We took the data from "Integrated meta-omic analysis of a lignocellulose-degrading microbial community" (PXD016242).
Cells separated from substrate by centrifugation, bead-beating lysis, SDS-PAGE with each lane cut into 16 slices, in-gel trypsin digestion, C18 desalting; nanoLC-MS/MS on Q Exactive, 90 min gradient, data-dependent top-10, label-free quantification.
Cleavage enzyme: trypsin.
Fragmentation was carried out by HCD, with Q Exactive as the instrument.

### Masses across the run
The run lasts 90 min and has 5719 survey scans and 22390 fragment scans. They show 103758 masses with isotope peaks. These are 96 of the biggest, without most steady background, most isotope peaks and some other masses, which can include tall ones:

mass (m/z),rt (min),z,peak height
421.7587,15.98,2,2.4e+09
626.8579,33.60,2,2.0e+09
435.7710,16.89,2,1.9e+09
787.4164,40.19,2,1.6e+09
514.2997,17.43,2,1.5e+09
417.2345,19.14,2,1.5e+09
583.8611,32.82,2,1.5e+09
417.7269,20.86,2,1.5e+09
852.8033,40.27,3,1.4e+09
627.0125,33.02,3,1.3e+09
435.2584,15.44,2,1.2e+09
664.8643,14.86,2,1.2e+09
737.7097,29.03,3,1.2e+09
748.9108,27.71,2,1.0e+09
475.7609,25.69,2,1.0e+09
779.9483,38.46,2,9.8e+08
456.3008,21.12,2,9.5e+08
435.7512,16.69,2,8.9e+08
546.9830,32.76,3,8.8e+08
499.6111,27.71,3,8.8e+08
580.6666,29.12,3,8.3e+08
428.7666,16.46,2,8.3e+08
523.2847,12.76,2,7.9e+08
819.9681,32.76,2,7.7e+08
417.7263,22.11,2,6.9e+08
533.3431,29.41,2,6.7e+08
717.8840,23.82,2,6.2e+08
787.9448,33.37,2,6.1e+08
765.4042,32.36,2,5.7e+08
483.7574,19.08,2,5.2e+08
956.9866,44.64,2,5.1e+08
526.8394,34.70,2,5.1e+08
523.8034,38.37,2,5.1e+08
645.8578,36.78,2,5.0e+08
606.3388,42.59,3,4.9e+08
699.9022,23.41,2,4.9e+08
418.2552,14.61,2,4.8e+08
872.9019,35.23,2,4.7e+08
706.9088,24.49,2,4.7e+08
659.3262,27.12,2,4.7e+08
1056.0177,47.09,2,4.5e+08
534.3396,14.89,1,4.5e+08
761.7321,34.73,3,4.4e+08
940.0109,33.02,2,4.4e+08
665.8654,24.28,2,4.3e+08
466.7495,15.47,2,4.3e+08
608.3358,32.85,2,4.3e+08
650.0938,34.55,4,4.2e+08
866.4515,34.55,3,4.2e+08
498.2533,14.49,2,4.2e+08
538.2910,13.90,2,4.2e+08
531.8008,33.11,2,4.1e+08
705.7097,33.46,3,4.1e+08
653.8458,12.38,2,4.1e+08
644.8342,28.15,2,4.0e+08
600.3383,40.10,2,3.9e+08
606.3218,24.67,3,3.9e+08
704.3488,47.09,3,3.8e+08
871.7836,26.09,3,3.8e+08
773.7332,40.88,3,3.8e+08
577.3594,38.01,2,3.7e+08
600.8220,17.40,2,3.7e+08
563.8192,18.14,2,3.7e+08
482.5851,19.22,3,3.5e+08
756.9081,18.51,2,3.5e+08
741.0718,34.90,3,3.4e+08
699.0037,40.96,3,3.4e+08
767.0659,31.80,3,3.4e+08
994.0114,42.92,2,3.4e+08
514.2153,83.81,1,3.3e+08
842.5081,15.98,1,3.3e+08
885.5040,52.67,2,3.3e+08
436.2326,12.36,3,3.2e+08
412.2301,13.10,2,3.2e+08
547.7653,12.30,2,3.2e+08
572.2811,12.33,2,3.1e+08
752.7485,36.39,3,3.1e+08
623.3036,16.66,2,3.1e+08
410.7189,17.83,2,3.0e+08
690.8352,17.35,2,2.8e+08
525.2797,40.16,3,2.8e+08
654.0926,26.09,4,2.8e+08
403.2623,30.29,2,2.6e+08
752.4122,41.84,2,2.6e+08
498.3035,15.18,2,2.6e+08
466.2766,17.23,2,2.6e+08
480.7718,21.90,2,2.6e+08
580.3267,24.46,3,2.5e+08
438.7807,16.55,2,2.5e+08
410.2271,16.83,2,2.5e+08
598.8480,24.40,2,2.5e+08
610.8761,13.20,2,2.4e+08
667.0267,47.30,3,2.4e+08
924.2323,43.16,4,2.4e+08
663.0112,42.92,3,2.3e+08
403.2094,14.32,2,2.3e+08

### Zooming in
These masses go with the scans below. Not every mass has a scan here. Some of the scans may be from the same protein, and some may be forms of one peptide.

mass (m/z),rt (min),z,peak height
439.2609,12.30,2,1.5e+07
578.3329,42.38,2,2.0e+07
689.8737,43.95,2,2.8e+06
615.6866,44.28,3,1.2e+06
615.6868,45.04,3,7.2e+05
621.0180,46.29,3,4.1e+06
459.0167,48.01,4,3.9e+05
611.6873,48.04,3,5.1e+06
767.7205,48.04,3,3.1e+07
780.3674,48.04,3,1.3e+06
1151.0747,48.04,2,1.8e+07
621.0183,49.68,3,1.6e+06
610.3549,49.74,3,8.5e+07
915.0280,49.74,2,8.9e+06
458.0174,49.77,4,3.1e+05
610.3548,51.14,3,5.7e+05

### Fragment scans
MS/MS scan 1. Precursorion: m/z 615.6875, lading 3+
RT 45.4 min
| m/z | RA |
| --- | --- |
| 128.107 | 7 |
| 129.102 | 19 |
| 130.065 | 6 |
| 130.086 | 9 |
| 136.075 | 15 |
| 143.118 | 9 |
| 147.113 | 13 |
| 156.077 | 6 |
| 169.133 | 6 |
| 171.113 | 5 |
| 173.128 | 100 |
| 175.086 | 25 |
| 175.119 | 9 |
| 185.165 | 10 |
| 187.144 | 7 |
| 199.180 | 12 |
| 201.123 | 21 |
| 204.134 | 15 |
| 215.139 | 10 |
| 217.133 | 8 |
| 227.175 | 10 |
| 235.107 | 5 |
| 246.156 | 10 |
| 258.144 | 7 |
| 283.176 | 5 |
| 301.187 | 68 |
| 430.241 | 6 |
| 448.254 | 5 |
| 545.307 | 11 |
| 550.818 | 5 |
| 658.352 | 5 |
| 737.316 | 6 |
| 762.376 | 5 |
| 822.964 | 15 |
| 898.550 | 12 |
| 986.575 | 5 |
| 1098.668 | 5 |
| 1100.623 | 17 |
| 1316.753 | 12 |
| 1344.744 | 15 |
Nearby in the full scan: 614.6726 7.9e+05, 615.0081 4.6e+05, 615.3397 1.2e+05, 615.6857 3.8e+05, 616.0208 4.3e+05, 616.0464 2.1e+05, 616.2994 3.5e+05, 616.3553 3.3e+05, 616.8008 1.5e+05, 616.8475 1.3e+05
Ions assigned:
- y1 +K, 147.113
- y2 +G, 204.134
- y3 +P, 301.187
- y4 +F, 448.254
- y5 +P, 545.307
- y14^2, 822.964
- b2 +SI, 201.123
- b3 +G, 258.144
- b10, 1098.668
- y1-H2O, 129.102
- y1-NH3, 130.086
- y3-H2O, 283.176
- y4-H2O, 430.241
- a2, 173.128
- internal-IG-CO, 143.118
- internal-IG, 171.113
- internal-IT-CO, 187.144
- internal-IT, 215.139
Best match: SIGLFRPITIW(ox)PFPGK (confidence 0.75)

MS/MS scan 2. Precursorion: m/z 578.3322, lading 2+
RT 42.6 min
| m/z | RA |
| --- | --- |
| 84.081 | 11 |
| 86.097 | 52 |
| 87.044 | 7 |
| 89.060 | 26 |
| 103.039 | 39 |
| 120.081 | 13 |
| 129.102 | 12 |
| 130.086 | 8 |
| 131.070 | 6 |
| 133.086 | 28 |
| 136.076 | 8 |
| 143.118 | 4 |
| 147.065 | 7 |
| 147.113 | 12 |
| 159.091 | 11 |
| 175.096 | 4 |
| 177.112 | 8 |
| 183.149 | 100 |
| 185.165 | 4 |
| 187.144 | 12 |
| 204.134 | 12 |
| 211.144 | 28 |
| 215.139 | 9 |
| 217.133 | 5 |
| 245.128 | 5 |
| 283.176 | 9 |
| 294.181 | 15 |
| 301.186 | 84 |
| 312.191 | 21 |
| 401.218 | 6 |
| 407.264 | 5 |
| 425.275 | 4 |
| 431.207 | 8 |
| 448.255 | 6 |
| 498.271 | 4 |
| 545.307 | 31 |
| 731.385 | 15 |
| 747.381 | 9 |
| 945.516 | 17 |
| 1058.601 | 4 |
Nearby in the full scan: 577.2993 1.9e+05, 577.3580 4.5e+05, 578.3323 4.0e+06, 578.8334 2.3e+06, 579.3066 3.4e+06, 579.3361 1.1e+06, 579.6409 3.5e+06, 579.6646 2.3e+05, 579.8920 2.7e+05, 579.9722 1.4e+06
Ions assigned:
- y1 +K, 147.113
- y2 +G, 204.134
- y3 +P, 301.186
- y4 +F, 448.255
- y5 +P, 545.307
- y6 +W, 731.385
- y8 +TI, 945.516
- y9 +I, 1058.601
- b2 +PI, 211.144
- b3 +T, 312.191
- b4 +I, 425.275
- y1-H2O, 129.102
- y1-NH3, 130.086
- y3-H2O, 283.176
- b3-H2O, 294.181
- b4-H2O, 407.264
- a2, 183.149
- internal-IT-CO, 187.144
- internal-IT, 215.139
- internal-PF-CO, 217.133
- internal-PF, 245.128
- internal-TIW, 401.218
- internal-WPF, 431.207
- internal-TIWP, 498.271
- imm K-NH3, 84.081
- imm L/I, 86.097
- imm F, 120.081
- imm W, 159.091
Best match: PITIWPFPGK (confidence 0.99)

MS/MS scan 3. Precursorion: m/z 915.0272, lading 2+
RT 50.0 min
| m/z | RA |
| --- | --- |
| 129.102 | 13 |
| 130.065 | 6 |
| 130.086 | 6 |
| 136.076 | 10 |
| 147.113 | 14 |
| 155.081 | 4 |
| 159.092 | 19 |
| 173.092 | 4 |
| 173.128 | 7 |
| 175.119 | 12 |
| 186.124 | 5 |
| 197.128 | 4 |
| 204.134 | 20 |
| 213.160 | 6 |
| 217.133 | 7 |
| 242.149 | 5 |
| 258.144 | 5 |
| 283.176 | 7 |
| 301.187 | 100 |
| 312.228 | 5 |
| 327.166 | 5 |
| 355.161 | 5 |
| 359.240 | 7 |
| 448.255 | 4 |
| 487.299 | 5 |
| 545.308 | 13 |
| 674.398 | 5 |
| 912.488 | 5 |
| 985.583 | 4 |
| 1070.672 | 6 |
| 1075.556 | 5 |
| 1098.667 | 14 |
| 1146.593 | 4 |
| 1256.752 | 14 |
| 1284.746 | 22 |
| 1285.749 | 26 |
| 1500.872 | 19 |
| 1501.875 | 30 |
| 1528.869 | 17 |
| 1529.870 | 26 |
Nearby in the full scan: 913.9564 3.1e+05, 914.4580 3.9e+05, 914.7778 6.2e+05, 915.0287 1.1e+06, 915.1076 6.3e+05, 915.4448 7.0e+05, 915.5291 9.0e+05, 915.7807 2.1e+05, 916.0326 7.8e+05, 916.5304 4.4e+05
Against scan 2, this peptide measures about 673.39 Da heavier. Shared peaks include that scan's y1, y2, y3, y4 and y5. Moved by the same mass: that scan's b3 to 985.583 (b9 here), b4 to 1098.667 (b10 here).
Ions assigned:
- y1 +K, 147.113
- y2 +G, 204.134
- y3 +P, 301.187
- y4 +F, 448.255
- y5 +P, 545.308
- b3 +SIG, 258.144
- b6 +LFR, 674.398
- b9 +PIT, 985.583
- b10 +I, 1098.667
- b11 +W, 1284.746
- b13 +PF, 1528.869
- y1-H2O, 129.102
- y1-NH3, 130.086
- y2-H2O, 186.124
- y3-H2O, 283.176
- a2, 173.128
- a10, 1070.672
- a11, 1256.752
- a13, 1500.872
- internal-PG, 155.081
- imm W, 159.092
- b11 iso1, 1285.749
- a13 iso1, 1501.875
- b13 iso1, 1529.870
Best match: SIGLFRPITIWPFPGK (confidence 0.99)

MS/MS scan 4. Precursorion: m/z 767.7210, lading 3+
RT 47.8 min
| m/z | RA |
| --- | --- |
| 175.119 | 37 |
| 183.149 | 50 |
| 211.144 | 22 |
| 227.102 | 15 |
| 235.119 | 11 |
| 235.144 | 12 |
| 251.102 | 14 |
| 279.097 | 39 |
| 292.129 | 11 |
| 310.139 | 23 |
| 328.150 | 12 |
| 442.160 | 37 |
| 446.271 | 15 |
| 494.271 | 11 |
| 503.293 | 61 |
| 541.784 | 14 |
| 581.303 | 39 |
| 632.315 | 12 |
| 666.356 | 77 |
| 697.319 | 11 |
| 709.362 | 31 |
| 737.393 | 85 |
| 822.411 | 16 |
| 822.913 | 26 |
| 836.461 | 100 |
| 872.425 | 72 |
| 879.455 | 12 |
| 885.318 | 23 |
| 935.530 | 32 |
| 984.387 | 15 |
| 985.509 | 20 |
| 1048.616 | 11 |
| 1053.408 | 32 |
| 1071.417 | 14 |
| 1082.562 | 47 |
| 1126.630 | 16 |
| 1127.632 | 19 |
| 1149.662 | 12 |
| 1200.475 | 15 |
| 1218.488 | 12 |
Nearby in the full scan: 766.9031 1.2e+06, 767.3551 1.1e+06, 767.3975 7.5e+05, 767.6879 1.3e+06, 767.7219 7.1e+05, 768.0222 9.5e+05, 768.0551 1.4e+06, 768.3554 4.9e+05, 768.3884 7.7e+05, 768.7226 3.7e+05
Ions assigned:
- y1 +R, 175.119
- y4 +TVA, 446.271
- y5 +G, 503.293
- y6 +Y, 666.356
- y7 +A, 737.393
- y8 +V, 836.461
- y9 +V, 935.530
- y10 +L, 1048.616
- y11 +T, 1149.662
- b2 +YD, 279.097
- b3 +Y, 442.160
- b6 +VGV, 697.319
- a2, 251.102
- internal-PE, 227.102
- internal-AYG, 292.129
- internal-PET-H2O, 310.139
- internal-PET, 328.150
Best match: YDYVGVDNPETLVVAYGTVAR (confidence 0.99)

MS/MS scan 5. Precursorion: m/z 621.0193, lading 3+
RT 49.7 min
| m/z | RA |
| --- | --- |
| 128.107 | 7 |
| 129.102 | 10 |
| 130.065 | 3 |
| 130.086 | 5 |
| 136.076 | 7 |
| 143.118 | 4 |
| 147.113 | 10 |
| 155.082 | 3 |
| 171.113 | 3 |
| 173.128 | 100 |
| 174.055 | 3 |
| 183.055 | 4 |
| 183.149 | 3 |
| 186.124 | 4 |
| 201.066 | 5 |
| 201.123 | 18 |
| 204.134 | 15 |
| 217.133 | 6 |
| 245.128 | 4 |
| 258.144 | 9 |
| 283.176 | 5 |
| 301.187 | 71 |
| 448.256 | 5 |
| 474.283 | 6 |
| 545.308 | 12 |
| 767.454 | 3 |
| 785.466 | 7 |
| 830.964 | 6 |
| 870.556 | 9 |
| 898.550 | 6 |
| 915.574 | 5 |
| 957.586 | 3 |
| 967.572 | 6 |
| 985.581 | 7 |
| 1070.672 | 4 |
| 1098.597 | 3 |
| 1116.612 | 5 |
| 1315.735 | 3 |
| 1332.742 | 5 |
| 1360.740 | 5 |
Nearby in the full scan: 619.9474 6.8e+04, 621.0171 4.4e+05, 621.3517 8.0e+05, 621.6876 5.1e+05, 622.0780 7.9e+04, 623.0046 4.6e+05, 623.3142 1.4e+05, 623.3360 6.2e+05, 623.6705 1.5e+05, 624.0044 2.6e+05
Compared with scan 3, the neutral mass is about 32.00 Da heavier. Recurring here: that scan's b3, b9, y1, y2, y3, y4 and y5.
Ions assigned:
- y1 +K, 147.113
- y2 +G, 204.134
- y3 +P, 301.187
- y4 +F, 448.256
- y5 +P, 545.308
- y14^2, 830.964
- b2 +SI, 201.123
- b3 +G, 258.144
- b9, 985.581
- y1-H2O, 129.102
- y1-NH3, 130.086
- y2-H2O, 186.124
- y3-H2O, 283.176
- b9-H2O, 967.572
- a2, 173.128
- a9, 957.586
- internal-IG-CO, 143.118
- internal-PG, 155.082
- internal-IG, 171.113
- internal-PF-CO, 217.133
- internal-PF, 245.128
- internal-GLFR, 474.283
Best match: SIGLFRPITIW(diox)PFPGK (confidence 0.90)

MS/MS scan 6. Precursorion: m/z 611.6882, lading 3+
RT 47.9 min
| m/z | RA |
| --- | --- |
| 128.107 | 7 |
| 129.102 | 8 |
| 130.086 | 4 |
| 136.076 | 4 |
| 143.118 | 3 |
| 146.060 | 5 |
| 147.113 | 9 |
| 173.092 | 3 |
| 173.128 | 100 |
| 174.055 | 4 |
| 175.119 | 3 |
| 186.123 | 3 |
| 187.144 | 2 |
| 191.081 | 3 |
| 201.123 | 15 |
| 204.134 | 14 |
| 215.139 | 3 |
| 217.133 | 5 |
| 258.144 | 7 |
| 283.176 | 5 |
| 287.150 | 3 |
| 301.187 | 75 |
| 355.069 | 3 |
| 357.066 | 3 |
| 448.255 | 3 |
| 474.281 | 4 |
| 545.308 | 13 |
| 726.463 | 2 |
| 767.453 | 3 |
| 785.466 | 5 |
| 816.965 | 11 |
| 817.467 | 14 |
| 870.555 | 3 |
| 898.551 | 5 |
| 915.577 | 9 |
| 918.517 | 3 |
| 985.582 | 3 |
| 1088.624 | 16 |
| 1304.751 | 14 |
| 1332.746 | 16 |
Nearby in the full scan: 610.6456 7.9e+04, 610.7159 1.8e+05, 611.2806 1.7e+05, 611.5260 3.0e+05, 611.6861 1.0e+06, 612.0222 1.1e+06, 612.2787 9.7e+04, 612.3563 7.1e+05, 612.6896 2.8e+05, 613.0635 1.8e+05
Against scan 3, this peptide measures about 4.00 Da heavier. Recurring here: scan 3's b3, b9, y1, y2, y3, y4 and y5.
Ions assigned:
- y1 +K, 147.113
- y2 +G, 204.134
- y3 +P, 301.187
- y4 +F, 448.255
- y5 +P, 545.308
- y14^2, 816.965
- b2 +SI, 201.123
- b3 +G, 258.144
- b9, 985.582
- y1-H2O, 129.102
- y1-NH3, 130.086
- y2-H2O, 186.123
- y3-H2O, 283.176
- a2, 173.128
- internal-IT-CO, 187.144
- internal-IT, 215.139
- internal-GLFR, 474.281
- y14^2 iso1, 817.467
Best match: SIGLFRPITIW(kyn)PFPGK (confidence 0.85)

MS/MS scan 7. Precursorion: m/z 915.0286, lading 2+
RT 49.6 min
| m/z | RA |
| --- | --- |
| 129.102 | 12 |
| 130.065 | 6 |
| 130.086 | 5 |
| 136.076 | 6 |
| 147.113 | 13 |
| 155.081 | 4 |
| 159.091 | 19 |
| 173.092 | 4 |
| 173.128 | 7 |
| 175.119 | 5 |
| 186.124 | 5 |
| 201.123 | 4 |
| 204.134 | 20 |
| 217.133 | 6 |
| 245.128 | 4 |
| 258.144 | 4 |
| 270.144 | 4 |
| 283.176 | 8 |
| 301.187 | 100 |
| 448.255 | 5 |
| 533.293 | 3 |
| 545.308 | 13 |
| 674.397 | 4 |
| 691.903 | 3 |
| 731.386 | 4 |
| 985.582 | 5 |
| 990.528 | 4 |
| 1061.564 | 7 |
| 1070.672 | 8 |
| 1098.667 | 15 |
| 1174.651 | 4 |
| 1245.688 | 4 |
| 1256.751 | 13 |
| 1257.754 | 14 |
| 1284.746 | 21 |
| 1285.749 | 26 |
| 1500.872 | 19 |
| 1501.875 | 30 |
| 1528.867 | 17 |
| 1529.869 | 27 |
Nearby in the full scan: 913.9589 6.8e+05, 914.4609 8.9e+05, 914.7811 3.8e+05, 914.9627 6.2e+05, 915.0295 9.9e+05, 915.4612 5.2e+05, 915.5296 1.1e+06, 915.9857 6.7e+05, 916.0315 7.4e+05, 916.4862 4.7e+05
The same precursor as scan 3 and at about the same time. Shared peaks include scan 3's b10, b11, b13, y1, y2, y3, y4 and y5.
Ions assigned:
- y1 +K, 147.113
- y2 +G, 204.134
- y3 +P, 301.187
- y4 +F, 448.255
- y5 +P, 545.308
- y6 +W, 731.386
- b2 +SI, 201.123
- b3 +G, 258.144
- b6 +LFR, 674.397
- b9 +PIT, 985.582
- b10 +I, 1098.667
- b11 +W, 1284.746
- b13 +PF, 1528.867
- y1-H2O, 129.102
- y1-NH3, 130.086
- y2-H2O, 186.124
- y3-H2O, 283.176
- a2, 173.128
- a10, 1070.672
- a11, 1256.751
- a13, 1500.872
- internal-PG, 155.081
- internal-PF-CO, 217.133
- internal-PF, 245.128
- imm W, 159.091
- a11 iso1, 1257.754
- b11 iso1, 1285.749
- a13 iso1, 1501.875
- b13 iso1, 1529.869
Best match: SIGLFRPITIWPFPGK (confidence 0.99)

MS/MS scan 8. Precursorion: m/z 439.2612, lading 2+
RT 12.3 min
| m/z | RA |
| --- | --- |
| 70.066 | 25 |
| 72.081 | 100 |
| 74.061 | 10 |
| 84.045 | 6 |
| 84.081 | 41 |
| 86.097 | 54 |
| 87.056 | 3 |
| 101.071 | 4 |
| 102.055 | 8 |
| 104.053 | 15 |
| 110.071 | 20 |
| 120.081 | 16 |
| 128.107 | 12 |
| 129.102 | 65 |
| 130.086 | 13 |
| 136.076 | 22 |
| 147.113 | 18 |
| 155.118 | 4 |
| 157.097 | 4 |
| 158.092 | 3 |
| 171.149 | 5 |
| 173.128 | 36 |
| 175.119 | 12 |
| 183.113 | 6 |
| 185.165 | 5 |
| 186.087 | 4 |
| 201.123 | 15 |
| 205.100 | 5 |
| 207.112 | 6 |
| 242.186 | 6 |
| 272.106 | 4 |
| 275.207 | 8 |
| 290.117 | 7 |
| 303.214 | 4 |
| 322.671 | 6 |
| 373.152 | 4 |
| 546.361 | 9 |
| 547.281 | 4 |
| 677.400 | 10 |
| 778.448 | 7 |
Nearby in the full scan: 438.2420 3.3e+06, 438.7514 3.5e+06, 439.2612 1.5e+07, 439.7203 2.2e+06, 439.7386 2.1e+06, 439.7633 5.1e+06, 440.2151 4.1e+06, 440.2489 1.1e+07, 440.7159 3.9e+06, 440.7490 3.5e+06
Ions assigned:
- y1 +K, 147.113
- y2 +K, 275.207
- y5 +SAL, 546.361
- y6 +M, 677.400
- y7 +T, 778.448
- b2 +VT, 201.123
- y1-H2O, 129.102
- y1-NH3, 130.086
- b2-H2O, 183.113
- a2, 173.128
- internal-LK, 242.186
- internal-MSA-H2O, 272.106
- internal-MSA, 290.117
- imm V, 72.081
- imm T, 74.061
- imm K-NH3, 84.081
- imm L/I, 86.097
- imm M, 104.053
Best match: VTMSALKK (confidence 0.99)

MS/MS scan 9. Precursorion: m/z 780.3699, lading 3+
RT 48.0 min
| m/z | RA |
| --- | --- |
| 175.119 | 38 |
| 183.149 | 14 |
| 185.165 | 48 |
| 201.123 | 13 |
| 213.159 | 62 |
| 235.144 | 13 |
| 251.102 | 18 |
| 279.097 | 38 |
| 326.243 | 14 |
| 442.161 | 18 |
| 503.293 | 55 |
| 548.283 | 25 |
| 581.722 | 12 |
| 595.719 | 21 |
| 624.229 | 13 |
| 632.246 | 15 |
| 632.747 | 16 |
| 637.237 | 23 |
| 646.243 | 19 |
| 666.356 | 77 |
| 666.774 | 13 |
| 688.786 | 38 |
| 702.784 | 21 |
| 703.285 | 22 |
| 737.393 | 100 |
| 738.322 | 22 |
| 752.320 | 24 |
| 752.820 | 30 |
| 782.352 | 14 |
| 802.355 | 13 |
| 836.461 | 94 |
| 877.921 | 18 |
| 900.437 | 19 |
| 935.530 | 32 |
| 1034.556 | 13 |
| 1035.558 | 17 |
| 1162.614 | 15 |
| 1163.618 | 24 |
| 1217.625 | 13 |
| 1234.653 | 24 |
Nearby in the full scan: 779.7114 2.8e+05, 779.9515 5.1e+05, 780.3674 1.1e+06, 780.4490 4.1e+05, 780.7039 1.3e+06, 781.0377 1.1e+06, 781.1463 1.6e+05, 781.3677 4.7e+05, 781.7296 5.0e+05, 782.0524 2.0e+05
Ions assigned:
- y1 +R, 175.119
- y5, 503.293
- y6 +Y, 666.356
- y7 +A, 737.393
- y8 +V, 836.461
- y9 +V, 935.530
- b2 +YD, 279.097
- b3 +Y, 442.161
- a2, 251.102
- internal-LV-CO, 185.165
- internal-TV, 201.123
- internal-LV, 213.159
Best match: YDYVGVDNPETLVVAYGTVAR with a potassium ion in place of a proton (+37.956 Da) (unlocalised) (confidence 0.40)

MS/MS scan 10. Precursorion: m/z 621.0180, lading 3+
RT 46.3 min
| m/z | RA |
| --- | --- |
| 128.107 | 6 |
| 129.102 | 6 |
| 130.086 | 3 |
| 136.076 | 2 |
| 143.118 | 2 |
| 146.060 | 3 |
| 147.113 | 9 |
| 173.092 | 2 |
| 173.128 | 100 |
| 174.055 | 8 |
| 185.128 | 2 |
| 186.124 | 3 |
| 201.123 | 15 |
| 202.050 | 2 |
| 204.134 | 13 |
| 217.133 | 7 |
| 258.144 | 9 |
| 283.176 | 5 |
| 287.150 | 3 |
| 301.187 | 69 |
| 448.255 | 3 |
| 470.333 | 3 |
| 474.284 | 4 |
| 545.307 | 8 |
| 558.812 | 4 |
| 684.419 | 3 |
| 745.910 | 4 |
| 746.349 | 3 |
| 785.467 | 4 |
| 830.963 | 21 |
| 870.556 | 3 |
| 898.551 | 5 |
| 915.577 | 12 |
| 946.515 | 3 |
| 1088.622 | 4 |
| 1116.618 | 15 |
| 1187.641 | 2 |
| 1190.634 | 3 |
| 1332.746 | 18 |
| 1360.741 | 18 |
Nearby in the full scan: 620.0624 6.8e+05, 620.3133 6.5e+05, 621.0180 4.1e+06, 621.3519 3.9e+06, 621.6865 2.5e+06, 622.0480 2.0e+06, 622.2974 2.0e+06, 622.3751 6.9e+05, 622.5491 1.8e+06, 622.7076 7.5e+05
Same precursor as scan 5, but 3 min earlier. Recurring here: that scan's b2, b3, y1, y2, y3, y4, y5 and y14^2.
Ions assigned:
- y1 +K, 147.113
- y2 +G, 204.134
- y3 +P, 301.187
- y4 +F, 448.255
- y5 +P, 545.307
- y10, 1187.641
- y12^2 +FR, 745.910
- y14^2 +GL, 830.963
- b2 +SI, 201.123
- b3 +G, 258.144
- y1-H2O, 129.102
- y1-NH3, 130.086
- y2-H2O, 186.124
- y3-H2O, 283.176
- y6-NH3, 746.349
- a2, 173.128
- internal-GLFR, 474.284
Best match: SIGLFRPITIW(diox)PFPGK (confidence 0.90)

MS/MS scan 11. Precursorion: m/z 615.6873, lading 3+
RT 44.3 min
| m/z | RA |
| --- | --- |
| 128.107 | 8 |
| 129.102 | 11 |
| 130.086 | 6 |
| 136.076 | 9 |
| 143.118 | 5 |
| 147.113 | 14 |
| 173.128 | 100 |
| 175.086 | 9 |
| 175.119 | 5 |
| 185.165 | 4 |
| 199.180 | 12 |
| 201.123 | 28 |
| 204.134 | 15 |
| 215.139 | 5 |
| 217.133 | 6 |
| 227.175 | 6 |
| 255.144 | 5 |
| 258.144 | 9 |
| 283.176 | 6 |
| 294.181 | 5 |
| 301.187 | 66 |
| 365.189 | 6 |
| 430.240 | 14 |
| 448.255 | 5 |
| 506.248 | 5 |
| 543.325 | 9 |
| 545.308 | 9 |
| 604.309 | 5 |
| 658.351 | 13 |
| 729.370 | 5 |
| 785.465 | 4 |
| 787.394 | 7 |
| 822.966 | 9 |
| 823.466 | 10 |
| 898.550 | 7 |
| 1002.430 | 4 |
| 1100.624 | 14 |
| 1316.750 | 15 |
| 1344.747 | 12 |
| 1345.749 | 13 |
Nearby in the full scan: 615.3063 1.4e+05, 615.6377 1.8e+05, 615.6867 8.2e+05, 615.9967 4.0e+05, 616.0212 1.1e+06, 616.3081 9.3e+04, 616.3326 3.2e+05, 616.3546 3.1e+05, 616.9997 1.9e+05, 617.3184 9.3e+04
Ions assigned:
- y1 +K, 147.113
- y2 +G, 204.134
- y3 +P, 301.187
- y4 +F, 448.255
- y5 +P, 545.308
- y14^2, 822.966
- b2 +SI, 201.123
- b3 +G, 258.144
- y1-H2O, 129.102
- y1-NH3, 130.086
- y3-H2O, 283.176
- a2, 173.128
- internal-IT, 215.139
- y14^2 iso1, 823.466
Best match: SIGLFRPITIW(ox)PFPGK (confidence 0.35)

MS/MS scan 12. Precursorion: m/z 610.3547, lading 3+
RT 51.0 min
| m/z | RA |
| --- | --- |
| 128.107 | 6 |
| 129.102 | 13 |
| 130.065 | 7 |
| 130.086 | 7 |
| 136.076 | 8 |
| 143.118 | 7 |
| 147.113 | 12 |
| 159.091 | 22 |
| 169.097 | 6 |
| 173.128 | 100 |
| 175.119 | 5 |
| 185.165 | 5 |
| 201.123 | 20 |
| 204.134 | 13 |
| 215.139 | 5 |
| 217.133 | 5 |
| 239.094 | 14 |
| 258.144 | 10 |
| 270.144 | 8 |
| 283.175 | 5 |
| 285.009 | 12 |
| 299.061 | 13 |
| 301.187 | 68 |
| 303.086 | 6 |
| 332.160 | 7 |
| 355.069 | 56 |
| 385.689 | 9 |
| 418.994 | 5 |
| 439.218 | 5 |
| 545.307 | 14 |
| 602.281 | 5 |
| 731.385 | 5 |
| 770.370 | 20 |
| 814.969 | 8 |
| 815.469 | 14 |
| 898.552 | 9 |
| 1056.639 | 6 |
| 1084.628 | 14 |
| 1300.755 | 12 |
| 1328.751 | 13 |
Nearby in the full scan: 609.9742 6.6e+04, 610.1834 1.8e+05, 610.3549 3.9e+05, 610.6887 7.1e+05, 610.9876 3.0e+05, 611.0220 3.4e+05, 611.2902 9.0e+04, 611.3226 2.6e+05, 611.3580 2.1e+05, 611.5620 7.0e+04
Same neutral mass as scan 7, at another charge. Recurring here: that scan's b2, b3, y1, y2, y3, y5 and y6.
Ions assigned:
- y1 +K, 147.113
- y2 +G, 204.134
- y3 +P, 301.187
- y5 +PF, 545.307
- y6 +W, 731.385
- y14^2, 814.969
- b2 +SI, 201.123
- b3 +G, 258.144
- y1-H2O, 129.102
- y1-NH3, 130.086
- y3-H2O, 283.175
- a2, 173.128
- internal-IT, 215.139
- imm W, 159.091
- y14^2 iso1, 815.469
Best match: SIGLFRPITIWPFPGK (confidence 0.90)

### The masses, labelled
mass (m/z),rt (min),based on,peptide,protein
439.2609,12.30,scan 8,VTMSALKK,Ketoisovalerate oxidoreductase subunit VorB (VOR) (2-oxoisovalerate oxidoreductase beta chain) (2-oxoisovalerate ferredoxinreductase subunit beta) (B5Y8N5)
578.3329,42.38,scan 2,PITIWPFPGK,Ketoisovalerate oxidoreductase subunit VorB (VOR) (2-oxoisovalerate oxidoreductase beta chain) (2-oxoisovalerate ferredoxinreductase subunit beta) (B5Y8N5)
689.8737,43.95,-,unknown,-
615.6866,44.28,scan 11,SIGLFRPITIW(ox)PFPGK (only a guess),"Ketoisovalerate oxidoreductase subunit VorB (VOR) (2-oxoisovalerate oxidoreductase beta chain) (2-oxoisovalerate ferredoxinreductase subunit beta) (B5Y8N5), if the peptide is right"
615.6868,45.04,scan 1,SIGLFRPITIW(ox)PFPGK (uncertain),"Ketoisovalerate oxidoreductase subunit VorB (VOR) (2-oxoisovalerate oxidoreductase beta chain) (2-oxoisovalerate ferredoxinreductase subunit beta) (B5Y8N5), if the peptide is right"
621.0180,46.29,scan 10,SIGLFRPITIW(diox)PFPGK,Ketoisovalerate oxidoreductase subunit VorB (VOR) (2-oxoisovalerate oxidoreductase beta chain) (2-oxoisovalerate ferredoxinreductase subunit beta) (B5Y8N5)
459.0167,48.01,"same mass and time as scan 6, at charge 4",SIGLFRPITIW(kyn)PFPGK,Ketoisovalerate oxidoreductase subunit VorB (VOR) (2-oxoisovalerate oxidoreductase beta chain) (2-oxoisovalerate ferredoxinreductase subunit beta) (B5Y8N5)
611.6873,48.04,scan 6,SIGLFRPITIW(kyn)PFPGK,Ketoisovalerate oxidoreductase subunit VorB (VOR) (2-oxoisovalerate oxidoreductase beta chain) (2-oxoisovalerate ferredoxinreductase subunit beta) (B5Y8N5)
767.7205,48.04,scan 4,YDYVGVDNPETLVVAYGTVAR,Ketoisovalerate oxidoreductase subunit VorB (VOR) (2-oxoisovalerate oxidoreductase beta chain) (2-oxoisovalerate ferredoxinreductase subunit beta) (B5Y8N5)
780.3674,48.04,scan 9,"YDYVGVDNPETLVVAYGTVAR plus a potassium ion in place of a proton (+37.956 Da), site not determined (only a guess)","Ketoisovalerate oxidoreductase subunit VorB (VOR) (2-oxoisovalerate oxidoreductase beta chain) (2-oxoisovalerate ferredoxinreductase subunit beta) (B5Y8N5), if the peptide is right"
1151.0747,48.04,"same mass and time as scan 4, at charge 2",YDYVGVDNPETLVVAYGTVAR,Ketoisovalerate oxidoreductase subunit VorB (VOR) (2-oxoisovalerate oxidoreductase beta chain) (2-oxoisovalerate ferredoxinreductase subunit beta) (B5Y8N5)
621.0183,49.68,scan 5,SIGLFRPITIW(diox)PFPGK,Ketoisovalerate oxidoreductase subunit VorB (VOR) (2-oxoisovalerate oxidoreductase beta chain) (2-oxoisovalerate ferredoxinreductase subunit beta) (B5Y8N5)
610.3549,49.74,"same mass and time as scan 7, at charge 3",SIGLFRPITIWPFPGK,Ketoisovalerate oxidoreductase subunit VorB (VOR) (2-oxoisovalerate oxidoreductase beta chain) (2-oxoisovalerate ferredoxinreductase subunit beta) (B5Y8N5)
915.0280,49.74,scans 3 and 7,SIGLFRPITIWPFPGK,Ketoisovalerate oxidoreductase subunit VorB (VOR) (2-oxoisovalerate oxidoreductase beta chain) (2-oxoisovalerate ferredoxinreductase subunit beta) (B5Y8N5)
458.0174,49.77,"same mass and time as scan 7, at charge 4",SIGLFRPITIWPFPGK,Ketoisovalerate oxidoreductase subunit VorB (VOR) (2-oxoisovalerate oxidoreductase beta chain) (2-oxoisovalerate ferredoxinreductase subunit beta) (B5Y8N5)
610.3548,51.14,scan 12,SIGLFRPITIWPFPGK,Ketoisovalerate oxidoreductase subunit VorB (VOR) (2-oxoisovalerate oxidoreductase beta chain) (2-oxoisovalerate ferredoxinreductase subunit beta) (B5Y8N5)

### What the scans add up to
- Scans 2, 3, 4, 5, 6, 7, 8, 10 and 12: 4 peptides of Ketoisovalerate oxidoreductase subunit VorB (VOR) (2-oxoisovalerate oxidoreductase beta chain) (2-oxoisovalerate ferredoxinreductase subunit beta) (COPRO5265_0785, B5Y8N5, Coprothermobacter proteolyticus). These scans cover residues 242-270 and 277-292 of its 351 residues. Scans 1, 9 and 11 may belong here too.